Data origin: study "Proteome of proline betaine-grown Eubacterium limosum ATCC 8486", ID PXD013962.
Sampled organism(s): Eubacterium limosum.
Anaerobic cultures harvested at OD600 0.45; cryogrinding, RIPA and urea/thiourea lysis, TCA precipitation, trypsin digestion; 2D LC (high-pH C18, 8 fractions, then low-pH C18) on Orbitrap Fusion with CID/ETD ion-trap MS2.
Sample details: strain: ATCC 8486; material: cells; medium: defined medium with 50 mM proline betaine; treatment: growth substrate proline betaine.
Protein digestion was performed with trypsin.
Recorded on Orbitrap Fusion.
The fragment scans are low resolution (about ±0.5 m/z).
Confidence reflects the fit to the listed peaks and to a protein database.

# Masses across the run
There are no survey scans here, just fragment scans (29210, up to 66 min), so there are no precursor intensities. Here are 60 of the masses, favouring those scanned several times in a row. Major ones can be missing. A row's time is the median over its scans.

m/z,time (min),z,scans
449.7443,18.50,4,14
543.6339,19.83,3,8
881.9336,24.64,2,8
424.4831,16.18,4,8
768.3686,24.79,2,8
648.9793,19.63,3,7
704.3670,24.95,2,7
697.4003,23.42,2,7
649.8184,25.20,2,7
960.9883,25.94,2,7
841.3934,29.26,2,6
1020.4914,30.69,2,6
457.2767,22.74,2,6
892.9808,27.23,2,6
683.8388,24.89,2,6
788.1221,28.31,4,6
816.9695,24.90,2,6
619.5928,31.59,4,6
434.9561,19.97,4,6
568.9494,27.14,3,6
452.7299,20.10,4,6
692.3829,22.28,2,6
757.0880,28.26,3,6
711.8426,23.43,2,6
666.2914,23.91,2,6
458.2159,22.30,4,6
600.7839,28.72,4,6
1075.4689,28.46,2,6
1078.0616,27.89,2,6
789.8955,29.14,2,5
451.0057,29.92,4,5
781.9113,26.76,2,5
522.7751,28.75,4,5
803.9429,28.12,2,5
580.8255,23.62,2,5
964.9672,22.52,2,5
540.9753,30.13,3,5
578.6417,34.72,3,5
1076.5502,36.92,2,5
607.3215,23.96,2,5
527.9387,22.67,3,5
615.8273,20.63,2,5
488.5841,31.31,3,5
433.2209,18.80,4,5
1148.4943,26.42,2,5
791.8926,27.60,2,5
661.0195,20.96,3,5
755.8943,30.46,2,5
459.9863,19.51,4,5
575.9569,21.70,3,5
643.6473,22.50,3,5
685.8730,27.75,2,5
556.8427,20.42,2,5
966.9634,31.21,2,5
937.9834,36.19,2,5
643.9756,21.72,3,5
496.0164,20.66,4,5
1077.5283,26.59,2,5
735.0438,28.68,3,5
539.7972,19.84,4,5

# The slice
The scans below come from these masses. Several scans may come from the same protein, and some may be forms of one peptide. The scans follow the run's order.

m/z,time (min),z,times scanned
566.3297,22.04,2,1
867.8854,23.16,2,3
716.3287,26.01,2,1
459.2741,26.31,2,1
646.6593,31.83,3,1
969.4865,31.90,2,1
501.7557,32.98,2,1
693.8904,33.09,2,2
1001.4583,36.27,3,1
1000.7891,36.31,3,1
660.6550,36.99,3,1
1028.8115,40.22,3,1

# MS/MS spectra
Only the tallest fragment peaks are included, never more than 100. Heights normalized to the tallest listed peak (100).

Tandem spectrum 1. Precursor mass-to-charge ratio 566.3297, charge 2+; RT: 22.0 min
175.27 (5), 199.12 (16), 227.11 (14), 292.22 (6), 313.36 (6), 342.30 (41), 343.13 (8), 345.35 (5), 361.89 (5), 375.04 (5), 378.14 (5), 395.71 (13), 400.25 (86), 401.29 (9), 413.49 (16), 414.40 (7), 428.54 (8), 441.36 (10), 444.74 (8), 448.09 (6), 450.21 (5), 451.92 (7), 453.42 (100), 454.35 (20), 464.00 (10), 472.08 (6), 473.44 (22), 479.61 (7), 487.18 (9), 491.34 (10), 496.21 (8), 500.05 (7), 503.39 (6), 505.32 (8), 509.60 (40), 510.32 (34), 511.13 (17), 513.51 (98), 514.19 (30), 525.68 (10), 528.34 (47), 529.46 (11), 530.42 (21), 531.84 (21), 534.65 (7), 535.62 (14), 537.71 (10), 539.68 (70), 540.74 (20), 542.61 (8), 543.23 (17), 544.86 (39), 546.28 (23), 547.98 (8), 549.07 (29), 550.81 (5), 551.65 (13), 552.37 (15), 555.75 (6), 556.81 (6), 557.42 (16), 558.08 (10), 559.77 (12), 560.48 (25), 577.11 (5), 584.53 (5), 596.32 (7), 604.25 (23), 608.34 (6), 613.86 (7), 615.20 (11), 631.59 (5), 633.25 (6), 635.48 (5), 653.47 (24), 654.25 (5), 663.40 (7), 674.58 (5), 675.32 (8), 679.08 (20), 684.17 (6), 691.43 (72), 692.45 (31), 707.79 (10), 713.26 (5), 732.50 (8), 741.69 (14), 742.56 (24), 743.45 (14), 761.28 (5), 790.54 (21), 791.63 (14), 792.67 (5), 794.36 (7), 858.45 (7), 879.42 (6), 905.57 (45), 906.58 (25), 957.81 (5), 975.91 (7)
Assignment: LLDVYKPQR
Assignment confidence: 99%
Protein: RNA helicase (B2M23_07370, A0AAC9QTJ7)
Annotated peaks: {"175.27": "y1", "400.25": "y3", "528.34": "y4", "691.43": "y5", "790.54": "y6", "905.57": "y7", "453.42": "y7++", "227.11": "b2", "342.30": "b3", "441.36": "b4", "604.25": "b5", "732.50": "b6", "199.12": "a2", "557.42": "parent-H2O++", "401.29": "y3 isotope", "529.46": "y4 isotope", "692.45": "y5 isotope", "906.58": "y7 isotope"}

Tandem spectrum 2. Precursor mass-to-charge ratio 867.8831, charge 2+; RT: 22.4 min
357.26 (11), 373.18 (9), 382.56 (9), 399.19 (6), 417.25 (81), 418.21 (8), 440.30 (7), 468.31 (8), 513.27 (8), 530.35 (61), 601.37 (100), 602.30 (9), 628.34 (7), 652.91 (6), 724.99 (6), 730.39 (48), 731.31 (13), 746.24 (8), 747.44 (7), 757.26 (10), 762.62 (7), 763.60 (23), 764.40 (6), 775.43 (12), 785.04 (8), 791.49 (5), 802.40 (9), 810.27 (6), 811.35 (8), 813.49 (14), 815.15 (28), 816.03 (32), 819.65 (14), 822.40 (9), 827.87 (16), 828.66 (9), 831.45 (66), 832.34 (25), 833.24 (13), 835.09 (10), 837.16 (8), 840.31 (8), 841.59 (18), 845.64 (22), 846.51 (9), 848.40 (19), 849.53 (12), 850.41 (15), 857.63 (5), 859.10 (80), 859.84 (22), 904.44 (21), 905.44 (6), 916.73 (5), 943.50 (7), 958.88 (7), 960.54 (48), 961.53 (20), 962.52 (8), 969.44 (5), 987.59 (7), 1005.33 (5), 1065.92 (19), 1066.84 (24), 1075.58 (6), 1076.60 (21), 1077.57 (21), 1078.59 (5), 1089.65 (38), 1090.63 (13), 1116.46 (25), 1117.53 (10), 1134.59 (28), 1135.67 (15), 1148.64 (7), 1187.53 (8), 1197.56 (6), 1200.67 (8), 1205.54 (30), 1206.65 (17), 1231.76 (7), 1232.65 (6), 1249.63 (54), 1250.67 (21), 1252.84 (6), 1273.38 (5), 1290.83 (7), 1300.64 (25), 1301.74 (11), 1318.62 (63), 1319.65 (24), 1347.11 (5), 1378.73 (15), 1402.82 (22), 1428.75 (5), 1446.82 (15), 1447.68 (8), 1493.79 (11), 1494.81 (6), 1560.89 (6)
Assignment: IGADEC[Carbamidomethyl]EETEAIQNR
Assignment confidence: 99%
Protein: Alpha-amylase (B2M23_10480, A0AAC9W2Q9)
Annotated peaks: {"417.25": "y3", "530.35": "y4", "601.37": "y5", "730.39": "y6", "831.45": "y7", "960.54": "y8", "1089.65": "y9", "1249.63": "y10", "1378.73": "y11", "1493.79": "y12", "811.35": "y14++", "357.26": "b4", "775.43": "b7", "904.44": "b8", "1005.33": "b9", "1134.59": "b10", "1205.54": "b11", "1318.62": "b12", "399.19": "y3-H2O", "813.49": "y7-H2O", "943.50": "y8-NH3", "468.31": "b5-H2O", "628.34": "b6-H2O", "757.26": "b7-H2O", "1116.46": "b10-H2O", "1187.53": "b11-H2O", "1300.64": "b12-H2O", "1428.75": "b13-H2O", "859.10": "parent-H2O++", "418.21": "y3 isotope", "602.30": "y5 isotope", "731.31": "y6 isotope", "832.34": "y7 isotope", "905.44": "b8 isotope", "961.53": "y8 isotope", "1090.63": "y9 isotope", "1117.53": "b10-H2O isotope", "1135.67": "b10 isotope", "1206.65": "b11 isotope", "1250.67": "y10 isotope", "1301.74": "b12-H2O isotope", "1319.65": "b12 isotope", "1494.81": "y12 isotope"}

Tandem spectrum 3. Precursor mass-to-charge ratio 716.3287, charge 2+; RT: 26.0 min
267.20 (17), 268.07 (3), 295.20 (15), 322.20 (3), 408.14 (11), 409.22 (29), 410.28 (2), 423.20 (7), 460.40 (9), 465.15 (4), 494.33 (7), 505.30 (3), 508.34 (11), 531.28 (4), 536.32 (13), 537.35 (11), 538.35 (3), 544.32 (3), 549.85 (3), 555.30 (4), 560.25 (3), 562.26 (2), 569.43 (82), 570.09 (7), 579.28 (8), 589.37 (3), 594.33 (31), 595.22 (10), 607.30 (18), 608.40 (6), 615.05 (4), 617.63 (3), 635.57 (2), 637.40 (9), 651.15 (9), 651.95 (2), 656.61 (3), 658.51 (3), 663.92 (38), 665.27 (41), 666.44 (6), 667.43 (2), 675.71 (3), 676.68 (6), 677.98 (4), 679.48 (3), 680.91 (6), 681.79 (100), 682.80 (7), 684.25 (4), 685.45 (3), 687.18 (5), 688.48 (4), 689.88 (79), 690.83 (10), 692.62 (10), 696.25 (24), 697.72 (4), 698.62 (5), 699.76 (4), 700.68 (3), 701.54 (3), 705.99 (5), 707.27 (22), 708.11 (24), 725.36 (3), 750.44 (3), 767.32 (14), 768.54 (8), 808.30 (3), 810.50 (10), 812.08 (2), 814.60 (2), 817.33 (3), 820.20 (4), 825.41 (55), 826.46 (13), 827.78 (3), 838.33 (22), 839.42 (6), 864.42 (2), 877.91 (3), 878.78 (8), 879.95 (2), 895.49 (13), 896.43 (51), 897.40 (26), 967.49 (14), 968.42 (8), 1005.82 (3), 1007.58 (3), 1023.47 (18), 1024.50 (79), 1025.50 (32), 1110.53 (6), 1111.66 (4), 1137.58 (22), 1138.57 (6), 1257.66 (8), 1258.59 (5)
Assignment: MYIGAAC[Carbamidomethyl]AGQSFR
Assignment confidence: 99%
Protein: Alpha-amylase (B2M23_10480, A0AAC9W2Q9)
Annotated peaks: {"322.20": "y2", "409.22": "y3", "537.35": "y4", "594.33": "y5", "665.27": "y6", "825.41": "y7", "896.43": "y8", "967.49": "y9", "1024.50": "y10", "1137.58": "y11", "569.43": "y11++", "651.15": "y12++", "295.20": "b2", "408.14": "b3", "465.15": "b4", "536.32": "b5", "607.30": "b6", "767.32": "b7", "838.33": "b8", "895.49": "b9", "1023.47": "b10", "1110.53": "b11", "1257.66": "b12", "589.37": "b6-H2O", "267.20": "a2", "508.34": "a5", "579.28": "a6", "707.27": "parent-H2O++", "410.28": "y3 isotope", "538.35": "y4 isotope", "595.22": "y5 isotope", "608.40": "b6 isotope", "666.44": "y6 isotope", "826.46": "y7 isotope", "839.42": "b8 isotope", "897.40": "y8 isotope", "968.42": "y9 isotope", "1025.50": "y10 isotope", "1111.66": "b11 isotope", "1138.57": "y11 isotope", "1258.59": "b12 isotope"}

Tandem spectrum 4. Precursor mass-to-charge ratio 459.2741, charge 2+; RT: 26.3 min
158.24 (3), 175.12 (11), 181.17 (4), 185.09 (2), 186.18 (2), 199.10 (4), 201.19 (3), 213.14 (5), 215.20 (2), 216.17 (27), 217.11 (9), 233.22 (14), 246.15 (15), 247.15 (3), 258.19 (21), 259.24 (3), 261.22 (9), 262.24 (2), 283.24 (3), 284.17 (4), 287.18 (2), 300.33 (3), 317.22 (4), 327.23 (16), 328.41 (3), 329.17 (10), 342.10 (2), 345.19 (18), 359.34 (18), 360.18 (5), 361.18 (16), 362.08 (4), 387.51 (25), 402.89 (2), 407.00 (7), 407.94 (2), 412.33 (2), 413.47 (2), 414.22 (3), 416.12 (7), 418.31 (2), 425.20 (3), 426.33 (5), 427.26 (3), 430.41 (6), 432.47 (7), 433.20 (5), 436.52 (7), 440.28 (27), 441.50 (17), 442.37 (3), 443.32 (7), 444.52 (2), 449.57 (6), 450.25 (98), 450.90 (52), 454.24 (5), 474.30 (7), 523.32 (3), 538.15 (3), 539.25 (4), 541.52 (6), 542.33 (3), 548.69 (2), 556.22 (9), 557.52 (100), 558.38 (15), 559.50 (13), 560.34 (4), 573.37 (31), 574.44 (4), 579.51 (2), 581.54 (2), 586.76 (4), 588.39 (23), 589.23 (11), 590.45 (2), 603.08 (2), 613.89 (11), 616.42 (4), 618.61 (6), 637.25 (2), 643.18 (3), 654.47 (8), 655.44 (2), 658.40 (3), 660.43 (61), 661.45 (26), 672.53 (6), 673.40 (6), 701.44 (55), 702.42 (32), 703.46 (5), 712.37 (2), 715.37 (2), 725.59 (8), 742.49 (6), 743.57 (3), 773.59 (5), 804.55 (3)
Assignment: SGLSLTLAR
Assignment confidence: 99%
Protein: RNA helicase (B2M23_07370, A0AAC9QTJ7)
Annotated peaks: {"175.12": "y1", "246.15": "y2", "359.34": "y3", "573.37": "y5", "660.43": "y6", "773.59": "y7", "387.51": "y7++", "258.19": "b3", "345.19": "b4", "443.32": "y4-NH3", "327.23": "b4-H2O", "440.28": "b5-H2O", "654.47": "b7-H2O", "450.25": "parent-H2O++", "360.18": "y3 isotope", "574.44": "y5 isotope", "655.44": "b7-H2O isotope", "661.45": "y6 isotope"}

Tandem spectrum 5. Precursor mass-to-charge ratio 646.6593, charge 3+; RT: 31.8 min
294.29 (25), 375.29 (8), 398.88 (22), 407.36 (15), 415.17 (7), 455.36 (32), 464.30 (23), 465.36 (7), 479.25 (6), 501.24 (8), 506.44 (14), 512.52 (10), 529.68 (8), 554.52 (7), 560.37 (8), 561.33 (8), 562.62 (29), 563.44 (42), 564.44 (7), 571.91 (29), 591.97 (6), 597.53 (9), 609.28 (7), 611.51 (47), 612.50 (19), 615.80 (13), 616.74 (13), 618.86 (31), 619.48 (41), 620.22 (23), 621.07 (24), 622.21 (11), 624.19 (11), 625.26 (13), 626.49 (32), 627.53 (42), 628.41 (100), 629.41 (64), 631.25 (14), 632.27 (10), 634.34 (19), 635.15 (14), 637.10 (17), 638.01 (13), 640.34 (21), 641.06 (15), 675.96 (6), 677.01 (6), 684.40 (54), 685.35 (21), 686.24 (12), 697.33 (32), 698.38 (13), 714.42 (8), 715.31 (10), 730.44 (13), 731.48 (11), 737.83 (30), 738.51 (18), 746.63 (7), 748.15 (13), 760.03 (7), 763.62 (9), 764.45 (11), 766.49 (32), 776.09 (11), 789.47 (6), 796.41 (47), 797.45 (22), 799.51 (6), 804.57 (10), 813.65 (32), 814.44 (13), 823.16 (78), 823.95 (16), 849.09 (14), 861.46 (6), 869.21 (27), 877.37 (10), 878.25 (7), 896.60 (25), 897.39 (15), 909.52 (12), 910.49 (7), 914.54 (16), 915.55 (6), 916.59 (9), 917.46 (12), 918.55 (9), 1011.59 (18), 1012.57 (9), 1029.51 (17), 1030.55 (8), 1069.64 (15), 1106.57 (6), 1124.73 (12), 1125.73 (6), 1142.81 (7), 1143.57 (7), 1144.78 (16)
Assignment: HFSEPVVIDTEGYGIFK
Assignment confidence: 65%
Other contenders: HFSEPVVIDTEGYGLFK (prob. 35%)
The sequence fits with Ile and with Leu.
Protein: Alpha-amylase (B2M23_10480, A0AAC9W2Q9)
Annotated peaks, assuming the first: {"294.29": "y2", "464.30": "y4", "684.40": "y6", "914.54": "y8", "1029.51": "y9", "571.91": "y10++", "501.24": "b4", "697.33": "b6", "796.41": "b7", "398.88": "b7++", "909.52": "b8", "455.36": "b8++", "563.44": "b10++", "737.83": "b13++", "766.49": "b14++", "823.16": "b15++", "896.60": "b16++", "609.28": "y5-H2O", "618.86": "b11-H2O++", "407.36": "y3 or y7++", "627.53": "y5 or b11++", "465.36": "y4 isotope", "685.35": "y6 isotope", "698.38": "b6 isotope", "797.45": "b7 isotope", "910.49": "b8 isotope", "915.55": "y8 isotope", "1030.55": "y9 isotope"}

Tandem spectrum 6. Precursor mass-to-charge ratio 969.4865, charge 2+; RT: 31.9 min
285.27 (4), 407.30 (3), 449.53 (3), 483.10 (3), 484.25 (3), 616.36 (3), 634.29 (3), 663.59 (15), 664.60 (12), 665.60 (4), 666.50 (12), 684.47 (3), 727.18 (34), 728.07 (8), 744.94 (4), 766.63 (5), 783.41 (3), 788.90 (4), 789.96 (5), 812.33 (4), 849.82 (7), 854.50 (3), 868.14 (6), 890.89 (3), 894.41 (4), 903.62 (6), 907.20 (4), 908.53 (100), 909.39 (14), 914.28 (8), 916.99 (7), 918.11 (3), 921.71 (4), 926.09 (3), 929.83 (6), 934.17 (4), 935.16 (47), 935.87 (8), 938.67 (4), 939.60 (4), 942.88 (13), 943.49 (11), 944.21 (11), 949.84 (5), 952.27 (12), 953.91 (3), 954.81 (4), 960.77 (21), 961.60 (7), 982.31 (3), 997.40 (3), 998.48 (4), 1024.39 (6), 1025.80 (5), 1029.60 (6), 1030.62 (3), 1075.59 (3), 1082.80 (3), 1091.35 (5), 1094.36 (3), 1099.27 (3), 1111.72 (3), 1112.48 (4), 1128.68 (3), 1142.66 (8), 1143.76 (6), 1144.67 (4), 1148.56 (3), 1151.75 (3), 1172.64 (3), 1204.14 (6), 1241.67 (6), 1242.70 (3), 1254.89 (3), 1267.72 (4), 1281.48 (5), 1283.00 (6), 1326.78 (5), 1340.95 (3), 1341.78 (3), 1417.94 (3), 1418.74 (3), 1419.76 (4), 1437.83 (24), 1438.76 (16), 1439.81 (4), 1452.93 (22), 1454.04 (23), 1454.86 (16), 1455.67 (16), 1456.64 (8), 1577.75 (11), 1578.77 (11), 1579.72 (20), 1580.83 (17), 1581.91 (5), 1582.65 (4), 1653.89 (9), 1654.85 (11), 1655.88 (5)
Assignment: HFSEPVVIDTEGYGIFK
Assignment confidence: 60%
Other contenders: HFSEPVVIDTEGYGLFK (prob. 30%)
The sequence fits with Ile and with Leu.
Protein: Alpha-amylase (B2M23_10480, A0AAC9W2Q9)
Annotated peaks, assuming the first: {"407.30": "y3", "684.47": "y6", "1029.60": "y9", "1142.66": "y10", "1241.67": "y11", "1437.83": "y13", "1653.89": "y15", "285.27": "b2", "666.50": "y6-H2O", "1419.76": "y13-H2O", "483.10": "b4-H2O", "960.77": "parent-H2O++", "1030.62": "y9 isotope", "1143.76": "y10 isotope", "1242.70": "y11 isotope", "1438.76": "y13 isotope", "1654.85": "y15 isotope"}

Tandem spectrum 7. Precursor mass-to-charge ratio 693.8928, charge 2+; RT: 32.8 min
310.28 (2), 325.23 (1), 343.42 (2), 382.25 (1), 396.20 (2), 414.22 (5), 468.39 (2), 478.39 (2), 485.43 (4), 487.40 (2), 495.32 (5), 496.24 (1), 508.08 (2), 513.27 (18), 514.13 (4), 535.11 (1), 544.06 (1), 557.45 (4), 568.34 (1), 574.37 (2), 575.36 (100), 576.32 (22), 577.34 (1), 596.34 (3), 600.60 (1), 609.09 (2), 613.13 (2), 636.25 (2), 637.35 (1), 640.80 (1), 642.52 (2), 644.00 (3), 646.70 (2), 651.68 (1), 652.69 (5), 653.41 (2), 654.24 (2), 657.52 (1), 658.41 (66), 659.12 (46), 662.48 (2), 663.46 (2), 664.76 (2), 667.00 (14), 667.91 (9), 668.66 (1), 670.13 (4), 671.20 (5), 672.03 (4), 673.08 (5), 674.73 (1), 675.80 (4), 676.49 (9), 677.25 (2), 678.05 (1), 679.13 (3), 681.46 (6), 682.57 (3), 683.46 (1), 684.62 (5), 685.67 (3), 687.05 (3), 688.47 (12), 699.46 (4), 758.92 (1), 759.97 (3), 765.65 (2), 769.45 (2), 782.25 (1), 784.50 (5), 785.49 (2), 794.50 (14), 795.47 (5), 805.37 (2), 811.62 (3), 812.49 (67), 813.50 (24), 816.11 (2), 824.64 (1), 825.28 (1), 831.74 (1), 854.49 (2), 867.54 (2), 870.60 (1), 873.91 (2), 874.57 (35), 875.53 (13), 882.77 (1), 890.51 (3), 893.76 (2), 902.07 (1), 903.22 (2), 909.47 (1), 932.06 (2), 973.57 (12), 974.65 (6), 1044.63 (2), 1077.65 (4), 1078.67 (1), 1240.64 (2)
Assignment: AGITAVWLPPAYK
Assignment confidence: 99%
Protein: Alpha-amylase (B2M23_10480, A0AAC9W2Q9)
Annotated peaks: {"310.28": "y2", "575.36": "y5", "688.47": "y6", "874.57": "y7", "973.57": "y8", "1044.63": "y9", "658.41": "y12++", "414.22": "b5", "513.27": "b6", "699.46": "b7", "812.49": "b8", "1077.65": "b11", "1240.64": "b12", "495.32": "b6-H2O", "681.46": "b7-H2O", "794.50": "b8-H2O", "784.50": "a8", "496.24": "b6-H2O isotope", "514.13": "b6 isotope", "576.32": "y5 isotope", "682.57": "b7-H2O isotope", "795.47": "b8-H2O isotope", "813.50": "b8 isotope", "875.53": "y7 isotope", "974.65": "y8 isotope", "1078.67": "b11 isotope"}

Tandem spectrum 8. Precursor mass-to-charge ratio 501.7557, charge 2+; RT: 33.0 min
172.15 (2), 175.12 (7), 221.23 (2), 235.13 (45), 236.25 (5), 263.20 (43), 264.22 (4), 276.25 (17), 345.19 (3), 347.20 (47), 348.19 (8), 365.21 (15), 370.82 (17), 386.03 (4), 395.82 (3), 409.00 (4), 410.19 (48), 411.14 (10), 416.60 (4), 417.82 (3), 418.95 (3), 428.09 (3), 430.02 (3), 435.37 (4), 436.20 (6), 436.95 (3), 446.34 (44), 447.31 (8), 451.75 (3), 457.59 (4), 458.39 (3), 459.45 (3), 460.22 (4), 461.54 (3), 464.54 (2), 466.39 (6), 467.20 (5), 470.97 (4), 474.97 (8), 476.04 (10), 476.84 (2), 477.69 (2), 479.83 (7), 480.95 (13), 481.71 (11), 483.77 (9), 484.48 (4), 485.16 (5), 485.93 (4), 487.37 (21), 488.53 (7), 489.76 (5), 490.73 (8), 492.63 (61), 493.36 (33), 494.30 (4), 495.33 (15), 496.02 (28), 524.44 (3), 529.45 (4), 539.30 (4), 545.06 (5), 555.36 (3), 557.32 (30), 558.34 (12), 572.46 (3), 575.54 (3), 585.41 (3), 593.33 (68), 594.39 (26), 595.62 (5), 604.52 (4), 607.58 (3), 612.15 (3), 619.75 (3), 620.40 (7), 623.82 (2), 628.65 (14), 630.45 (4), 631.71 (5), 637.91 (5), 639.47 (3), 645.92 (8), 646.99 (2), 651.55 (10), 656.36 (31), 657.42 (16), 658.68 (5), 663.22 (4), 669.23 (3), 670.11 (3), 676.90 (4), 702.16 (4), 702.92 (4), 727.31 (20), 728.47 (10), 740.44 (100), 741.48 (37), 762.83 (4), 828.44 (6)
Assignment: DFFFVATR
Assignment confidence: 99%
Protein: Cytoplasmic protein (B2M23_18200, A0AAC9W441)
Annotated peaks: {"175.12": "y1", "276.25": "y2", "347.20": "y3", "446.34": "y4", "593.33": "y5", "740.44": "y6", "370.82": "y6++", "263.20": "b2", "410.19": "b3", "557.32": "b4", "656.36": "b5", "727.31": "b6", "828.44": "b7", "539.30": "b4-H2O", "235.13": "a2", "492.63": "parent-H2O++", "411.14": "b3 isotope", "447.31": "y4 isotope", "558.34": "b4 isotope", "594.39": "y5 isotope", "657.42": "b5 isotope", "728.47": "b6 isotope", "741.48": "y6 isotope"}

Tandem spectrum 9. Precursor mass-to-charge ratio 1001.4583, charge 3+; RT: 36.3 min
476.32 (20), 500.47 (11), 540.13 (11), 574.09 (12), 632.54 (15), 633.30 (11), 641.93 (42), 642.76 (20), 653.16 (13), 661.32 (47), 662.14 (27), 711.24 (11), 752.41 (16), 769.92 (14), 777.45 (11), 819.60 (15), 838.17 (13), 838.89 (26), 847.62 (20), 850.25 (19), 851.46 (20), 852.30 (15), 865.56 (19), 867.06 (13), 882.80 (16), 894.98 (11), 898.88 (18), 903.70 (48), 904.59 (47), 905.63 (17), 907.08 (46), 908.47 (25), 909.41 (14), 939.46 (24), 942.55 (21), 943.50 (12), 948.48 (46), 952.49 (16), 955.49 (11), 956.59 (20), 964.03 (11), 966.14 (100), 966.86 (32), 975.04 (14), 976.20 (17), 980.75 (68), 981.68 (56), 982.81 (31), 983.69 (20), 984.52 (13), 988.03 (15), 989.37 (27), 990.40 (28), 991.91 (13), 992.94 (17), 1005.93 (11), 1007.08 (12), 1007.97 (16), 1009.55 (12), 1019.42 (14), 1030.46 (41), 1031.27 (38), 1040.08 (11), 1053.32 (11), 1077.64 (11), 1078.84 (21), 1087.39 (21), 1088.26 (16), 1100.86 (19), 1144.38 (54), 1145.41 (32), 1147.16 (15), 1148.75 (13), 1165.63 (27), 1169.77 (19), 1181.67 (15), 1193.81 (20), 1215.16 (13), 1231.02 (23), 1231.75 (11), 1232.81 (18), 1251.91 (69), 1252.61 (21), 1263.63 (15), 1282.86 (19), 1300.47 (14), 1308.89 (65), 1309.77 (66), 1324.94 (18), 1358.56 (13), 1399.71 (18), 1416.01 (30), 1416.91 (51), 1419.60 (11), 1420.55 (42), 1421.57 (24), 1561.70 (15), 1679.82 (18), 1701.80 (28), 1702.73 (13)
Assignment: GIDVDDVDIVFNYDVPDNEEYYVHR via the M+2 peak
Assignment confidence: 45%
Other contenders: GIDVDDVDIVFNYDVPDN[Deamidated]EEYYVHR via the M+1 peak (prob. 35%); GIDVDDVDIVFN[Deamidated]YDVPDNEEYYVHR via the M+1 peak (prob. 20%)
The 1 Da shift has two readings: isotope or deamidation.
Protein: RNA helicase (B2M23_07370, A0AAC9QTJ7)
Annotated peaks, assuming the first: {"661.32": "y10++", "1420.55": "y11", "850.25": "y13++", "907.08": "y14++", "980.75": "y15++", "1030.46": "y16++", "1144.38": "y18++", "1193.81": "y19++", "1308.89": "y21++", "1416.01": "y23++", "942.55": "b9", "1679.82": "b15", "943.50": "b9 isotope", "1421.57": "y11 isotope"}

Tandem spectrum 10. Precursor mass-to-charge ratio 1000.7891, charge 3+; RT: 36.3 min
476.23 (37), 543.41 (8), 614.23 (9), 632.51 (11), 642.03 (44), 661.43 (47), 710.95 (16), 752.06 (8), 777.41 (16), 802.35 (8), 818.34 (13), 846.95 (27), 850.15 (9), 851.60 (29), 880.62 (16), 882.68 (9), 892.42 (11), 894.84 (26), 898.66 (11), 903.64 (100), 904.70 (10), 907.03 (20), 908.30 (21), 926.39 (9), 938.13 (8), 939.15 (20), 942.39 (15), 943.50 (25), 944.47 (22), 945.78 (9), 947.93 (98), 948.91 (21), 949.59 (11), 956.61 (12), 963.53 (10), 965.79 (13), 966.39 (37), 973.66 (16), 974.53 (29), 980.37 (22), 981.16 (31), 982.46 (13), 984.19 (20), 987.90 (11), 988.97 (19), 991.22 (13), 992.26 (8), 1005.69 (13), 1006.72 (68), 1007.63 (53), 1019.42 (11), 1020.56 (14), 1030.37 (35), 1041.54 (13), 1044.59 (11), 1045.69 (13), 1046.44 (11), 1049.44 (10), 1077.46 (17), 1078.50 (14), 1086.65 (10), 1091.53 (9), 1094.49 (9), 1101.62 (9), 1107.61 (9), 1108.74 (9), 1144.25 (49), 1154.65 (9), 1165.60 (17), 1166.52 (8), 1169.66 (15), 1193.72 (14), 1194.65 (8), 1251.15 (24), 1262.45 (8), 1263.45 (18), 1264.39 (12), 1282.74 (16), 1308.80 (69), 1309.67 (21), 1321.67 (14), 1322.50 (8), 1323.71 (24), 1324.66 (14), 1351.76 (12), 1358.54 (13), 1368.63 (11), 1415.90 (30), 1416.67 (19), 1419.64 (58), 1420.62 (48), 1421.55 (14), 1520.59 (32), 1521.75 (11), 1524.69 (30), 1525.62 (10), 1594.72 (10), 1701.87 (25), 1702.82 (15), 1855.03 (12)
Assignment: GIDVDDVDIVFNYDVPDNEEYYVHR
Assignment confidence: 99%
Protein: RNA helicase (B2M23_07370, A0AAC9QTJ7)
Annotated peaks: {"1321.67": "y10", "661.43": "y10++", "710.95": "y11++", "850.15": "y13++", "907.03": "y14++", "980.37": "y15++", "1030.37": "y16++", "1086.65": "y17++", "1144.25": "y18++", "1193.72": "y19++", "1251.15": "y20++", "1308.80": "y21++", "1415.90": "y23++", "942.39": "b9", "1041.54": "b10", "1091.53": "y8-H2O", "1322.50": "y10 isotope"}

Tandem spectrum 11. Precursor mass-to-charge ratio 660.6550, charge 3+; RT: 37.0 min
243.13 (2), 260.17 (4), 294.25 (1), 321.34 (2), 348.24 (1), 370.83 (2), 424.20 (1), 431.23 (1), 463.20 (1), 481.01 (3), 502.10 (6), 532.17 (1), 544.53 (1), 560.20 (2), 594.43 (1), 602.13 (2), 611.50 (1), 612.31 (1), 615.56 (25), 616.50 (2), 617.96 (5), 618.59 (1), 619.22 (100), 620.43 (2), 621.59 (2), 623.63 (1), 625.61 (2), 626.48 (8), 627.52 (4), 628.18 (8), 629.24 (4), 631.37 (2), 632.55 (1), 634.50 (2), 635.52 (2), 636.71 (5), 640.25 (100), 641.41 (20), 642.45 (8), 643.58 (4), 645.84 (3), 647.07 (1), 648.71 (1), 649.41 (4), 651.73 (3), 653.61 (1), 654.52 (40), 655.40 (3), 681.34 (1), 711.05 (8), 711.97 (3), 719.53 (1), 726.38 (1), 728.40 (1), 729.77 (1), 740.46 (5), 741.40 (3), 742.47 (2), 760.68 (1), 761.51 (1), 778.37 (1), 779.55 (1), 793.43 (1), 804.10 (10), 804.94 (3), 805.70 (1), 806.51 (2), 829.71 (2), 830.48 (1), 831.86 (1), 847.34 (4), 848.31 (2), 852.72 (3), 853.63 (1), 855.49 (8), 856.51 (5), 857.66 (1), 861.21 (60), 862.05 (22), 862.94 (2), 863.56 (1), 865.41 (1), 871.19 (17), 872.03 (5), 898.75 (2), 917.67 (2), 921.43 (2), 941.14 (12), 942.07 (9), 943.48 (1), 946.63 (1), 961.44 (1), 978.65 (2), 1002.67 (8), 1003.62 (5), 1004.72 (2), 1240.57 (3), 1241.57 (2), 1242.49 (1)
Assignment: VC[Carbamidomethyl]NWSMSLFDVPLHFK
Assignment confidence: 99%
Protein: Alpha-amylase (B2M23_10480, A0AAC9W2Q9)
Annotated peaks: {"641.41": "y5", "740.46": "y6", "855.49": "y7", "1002.67": "y8", "502.10": "y8++", "602.13": "y10++", "711.05": "y12++", "804.10": "y13++", "861.21": "y14++", "941.14": "y15++", "260.17": "b2", "560.20": "b4", "1240.57": "b10", "847.34": "b7-H2O", "619.22": "a5", "654.52": "parent-H2O+++", "642.45": "y5 isotope", "741.40": "y6 isotope", "848.31": "b7-H2O isotope", "856.51": "y7 isotope", "1003.62": "y8 isotope", "1241.57": "b10 isotope"}

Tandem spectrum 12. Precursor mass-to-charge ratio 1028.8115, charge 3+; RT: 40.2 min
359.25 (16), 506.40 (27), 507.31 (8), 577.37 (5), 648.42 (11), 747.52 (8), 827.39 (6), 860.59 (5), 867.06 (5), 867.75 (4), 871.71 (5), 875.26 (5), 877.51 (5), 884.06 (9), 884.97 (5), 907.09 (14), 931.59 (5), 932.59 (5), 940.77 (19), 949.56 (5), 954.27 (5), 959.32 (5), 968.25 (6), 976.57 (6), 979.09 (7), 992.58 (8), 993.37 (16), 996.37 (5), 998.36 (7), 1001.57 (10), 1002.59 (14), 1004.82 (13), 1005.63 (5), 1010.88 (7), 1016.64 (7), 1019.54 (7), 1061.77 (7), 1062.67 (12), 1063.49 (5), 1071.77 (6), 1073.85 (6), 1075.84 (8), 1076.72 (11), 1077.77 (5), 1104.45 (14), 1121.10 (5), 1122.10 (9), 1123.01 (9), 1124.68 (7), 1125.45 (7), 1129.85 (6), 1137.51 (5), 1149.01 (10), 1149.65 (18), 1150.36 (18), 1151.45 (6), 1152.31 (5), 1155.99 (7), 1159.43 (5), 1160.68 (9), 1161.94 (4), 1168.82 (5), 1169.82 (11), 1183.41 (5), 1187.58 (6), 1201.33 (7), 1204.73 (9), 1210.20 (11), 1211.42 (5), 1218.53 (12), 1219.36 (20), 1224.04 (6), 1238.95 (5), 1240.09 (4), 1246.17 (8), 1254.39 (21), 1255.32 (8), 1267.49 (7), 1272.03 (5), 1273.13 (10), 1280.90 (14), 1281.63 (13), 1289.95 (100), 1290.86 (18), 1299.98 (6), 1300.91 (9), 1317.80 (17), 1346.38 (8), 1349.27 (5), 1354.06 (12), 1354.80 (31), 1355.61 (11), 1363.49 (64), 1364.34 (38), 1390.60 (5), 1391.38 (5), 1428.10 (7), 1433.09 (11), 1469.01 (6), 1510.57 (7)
Assignment: FHQASC[Carbamidomethyl]EGQAFDMGSLLENTLVAAFPDK via the M+1 peak
Assignment confidence: 95%
Protein: Alpha-amylase (B2M23_10480, A0AAC9W2Q9)
Annotated peaks: {"359.25": "y3", "506.40": "y4", "577.37": "y5", "648.42": "y6", "747.52": "y7", "1204.73": "y11", "1317.80": "y12", "1300.91": "y24++", "827.39": "b15++", "884.06": "b16++", "940.77": "b17++", "1004.82": "b18++", "1218.53": "b22++", "1254.39": "b23++", "1289.95": "b24++", "1363.49": "b25++", "1280.90": "b24-H2O++", "1075.84": "y10 or y20-NH3++", "507.31": "y4 isotope"}

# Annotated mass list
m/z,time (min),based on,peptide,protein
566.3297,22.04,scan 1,LLDVYKPQR,RNA helicase (A0AAC9QTJ7)
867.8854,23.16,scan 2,IGADEC[Carbamidomethyl]EETEAIQNR,Alpha-amylase (A0AAC9W2Q9)
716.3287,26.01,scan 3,MYIGAAC[Carbamidomethyl]AGQSFR,Alpha-amylase (A0AAC9W2Q9)
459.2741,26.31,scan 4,SGLSLTLAR,RNA helicase (A0AAC9QTJ7)
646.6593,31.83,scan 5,HFSEPVVIDTEGYGIFK (I or L uncertain),Alpha-amylase (A0AAC9W2Q9)
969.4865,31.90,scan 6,HFSEPVVIDTEGYGIFK (I or L uncertain),Alpha-amylase (A0AAC9W2Q9)
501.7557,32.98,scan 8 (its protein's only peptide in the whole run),DFFFVATR,Cytoplasmic protein (A0AAC9W441) (rests on one peptide)
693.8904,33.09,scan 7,AGITAVWLPPAYK,Alpha-amylase (A0AAC9W2Q9)
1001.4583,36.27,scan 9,GIDVDDVDIVFNYDVPDNEEYYVHR via the M+2 peak (uncertain),RNA helicase (A0AAC9QTJ7)
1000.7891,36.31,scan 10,GIDVDDVDIVFNYDVPDNEEYYVHR,RNA helicase (A0AAC9QTJ7)
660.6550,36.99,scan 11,VC[Carbamidomethyl]NWSMSLFDVPLHFK,Alpha-amylase (A0AAC9W2Q9)
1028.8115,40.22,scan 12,FHQASC[Carbamidomethyl]EGQAFDMGSLLENTLVAAFPDK via the M+1 peak,Alpha-amylase (A0AAC9W2Q9)

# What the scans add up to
- Scans 1, 4, 9 and 10: 3 peptides of RNA helicase (B2M23_07370, A0AAC9QTJ7). These scans cover residues 234-242, 303-327 and 337-345 of its 547 residues.
- Scans 2, 3, 5, 6, 7, 11 and 12: 6 peptides of Alpha-amylase (B2M23_10480, A0AAC9W2Q9). These scans cover residues 34-46, 107-121, 276-319, 434-446 and 451-467 of its 490 residues.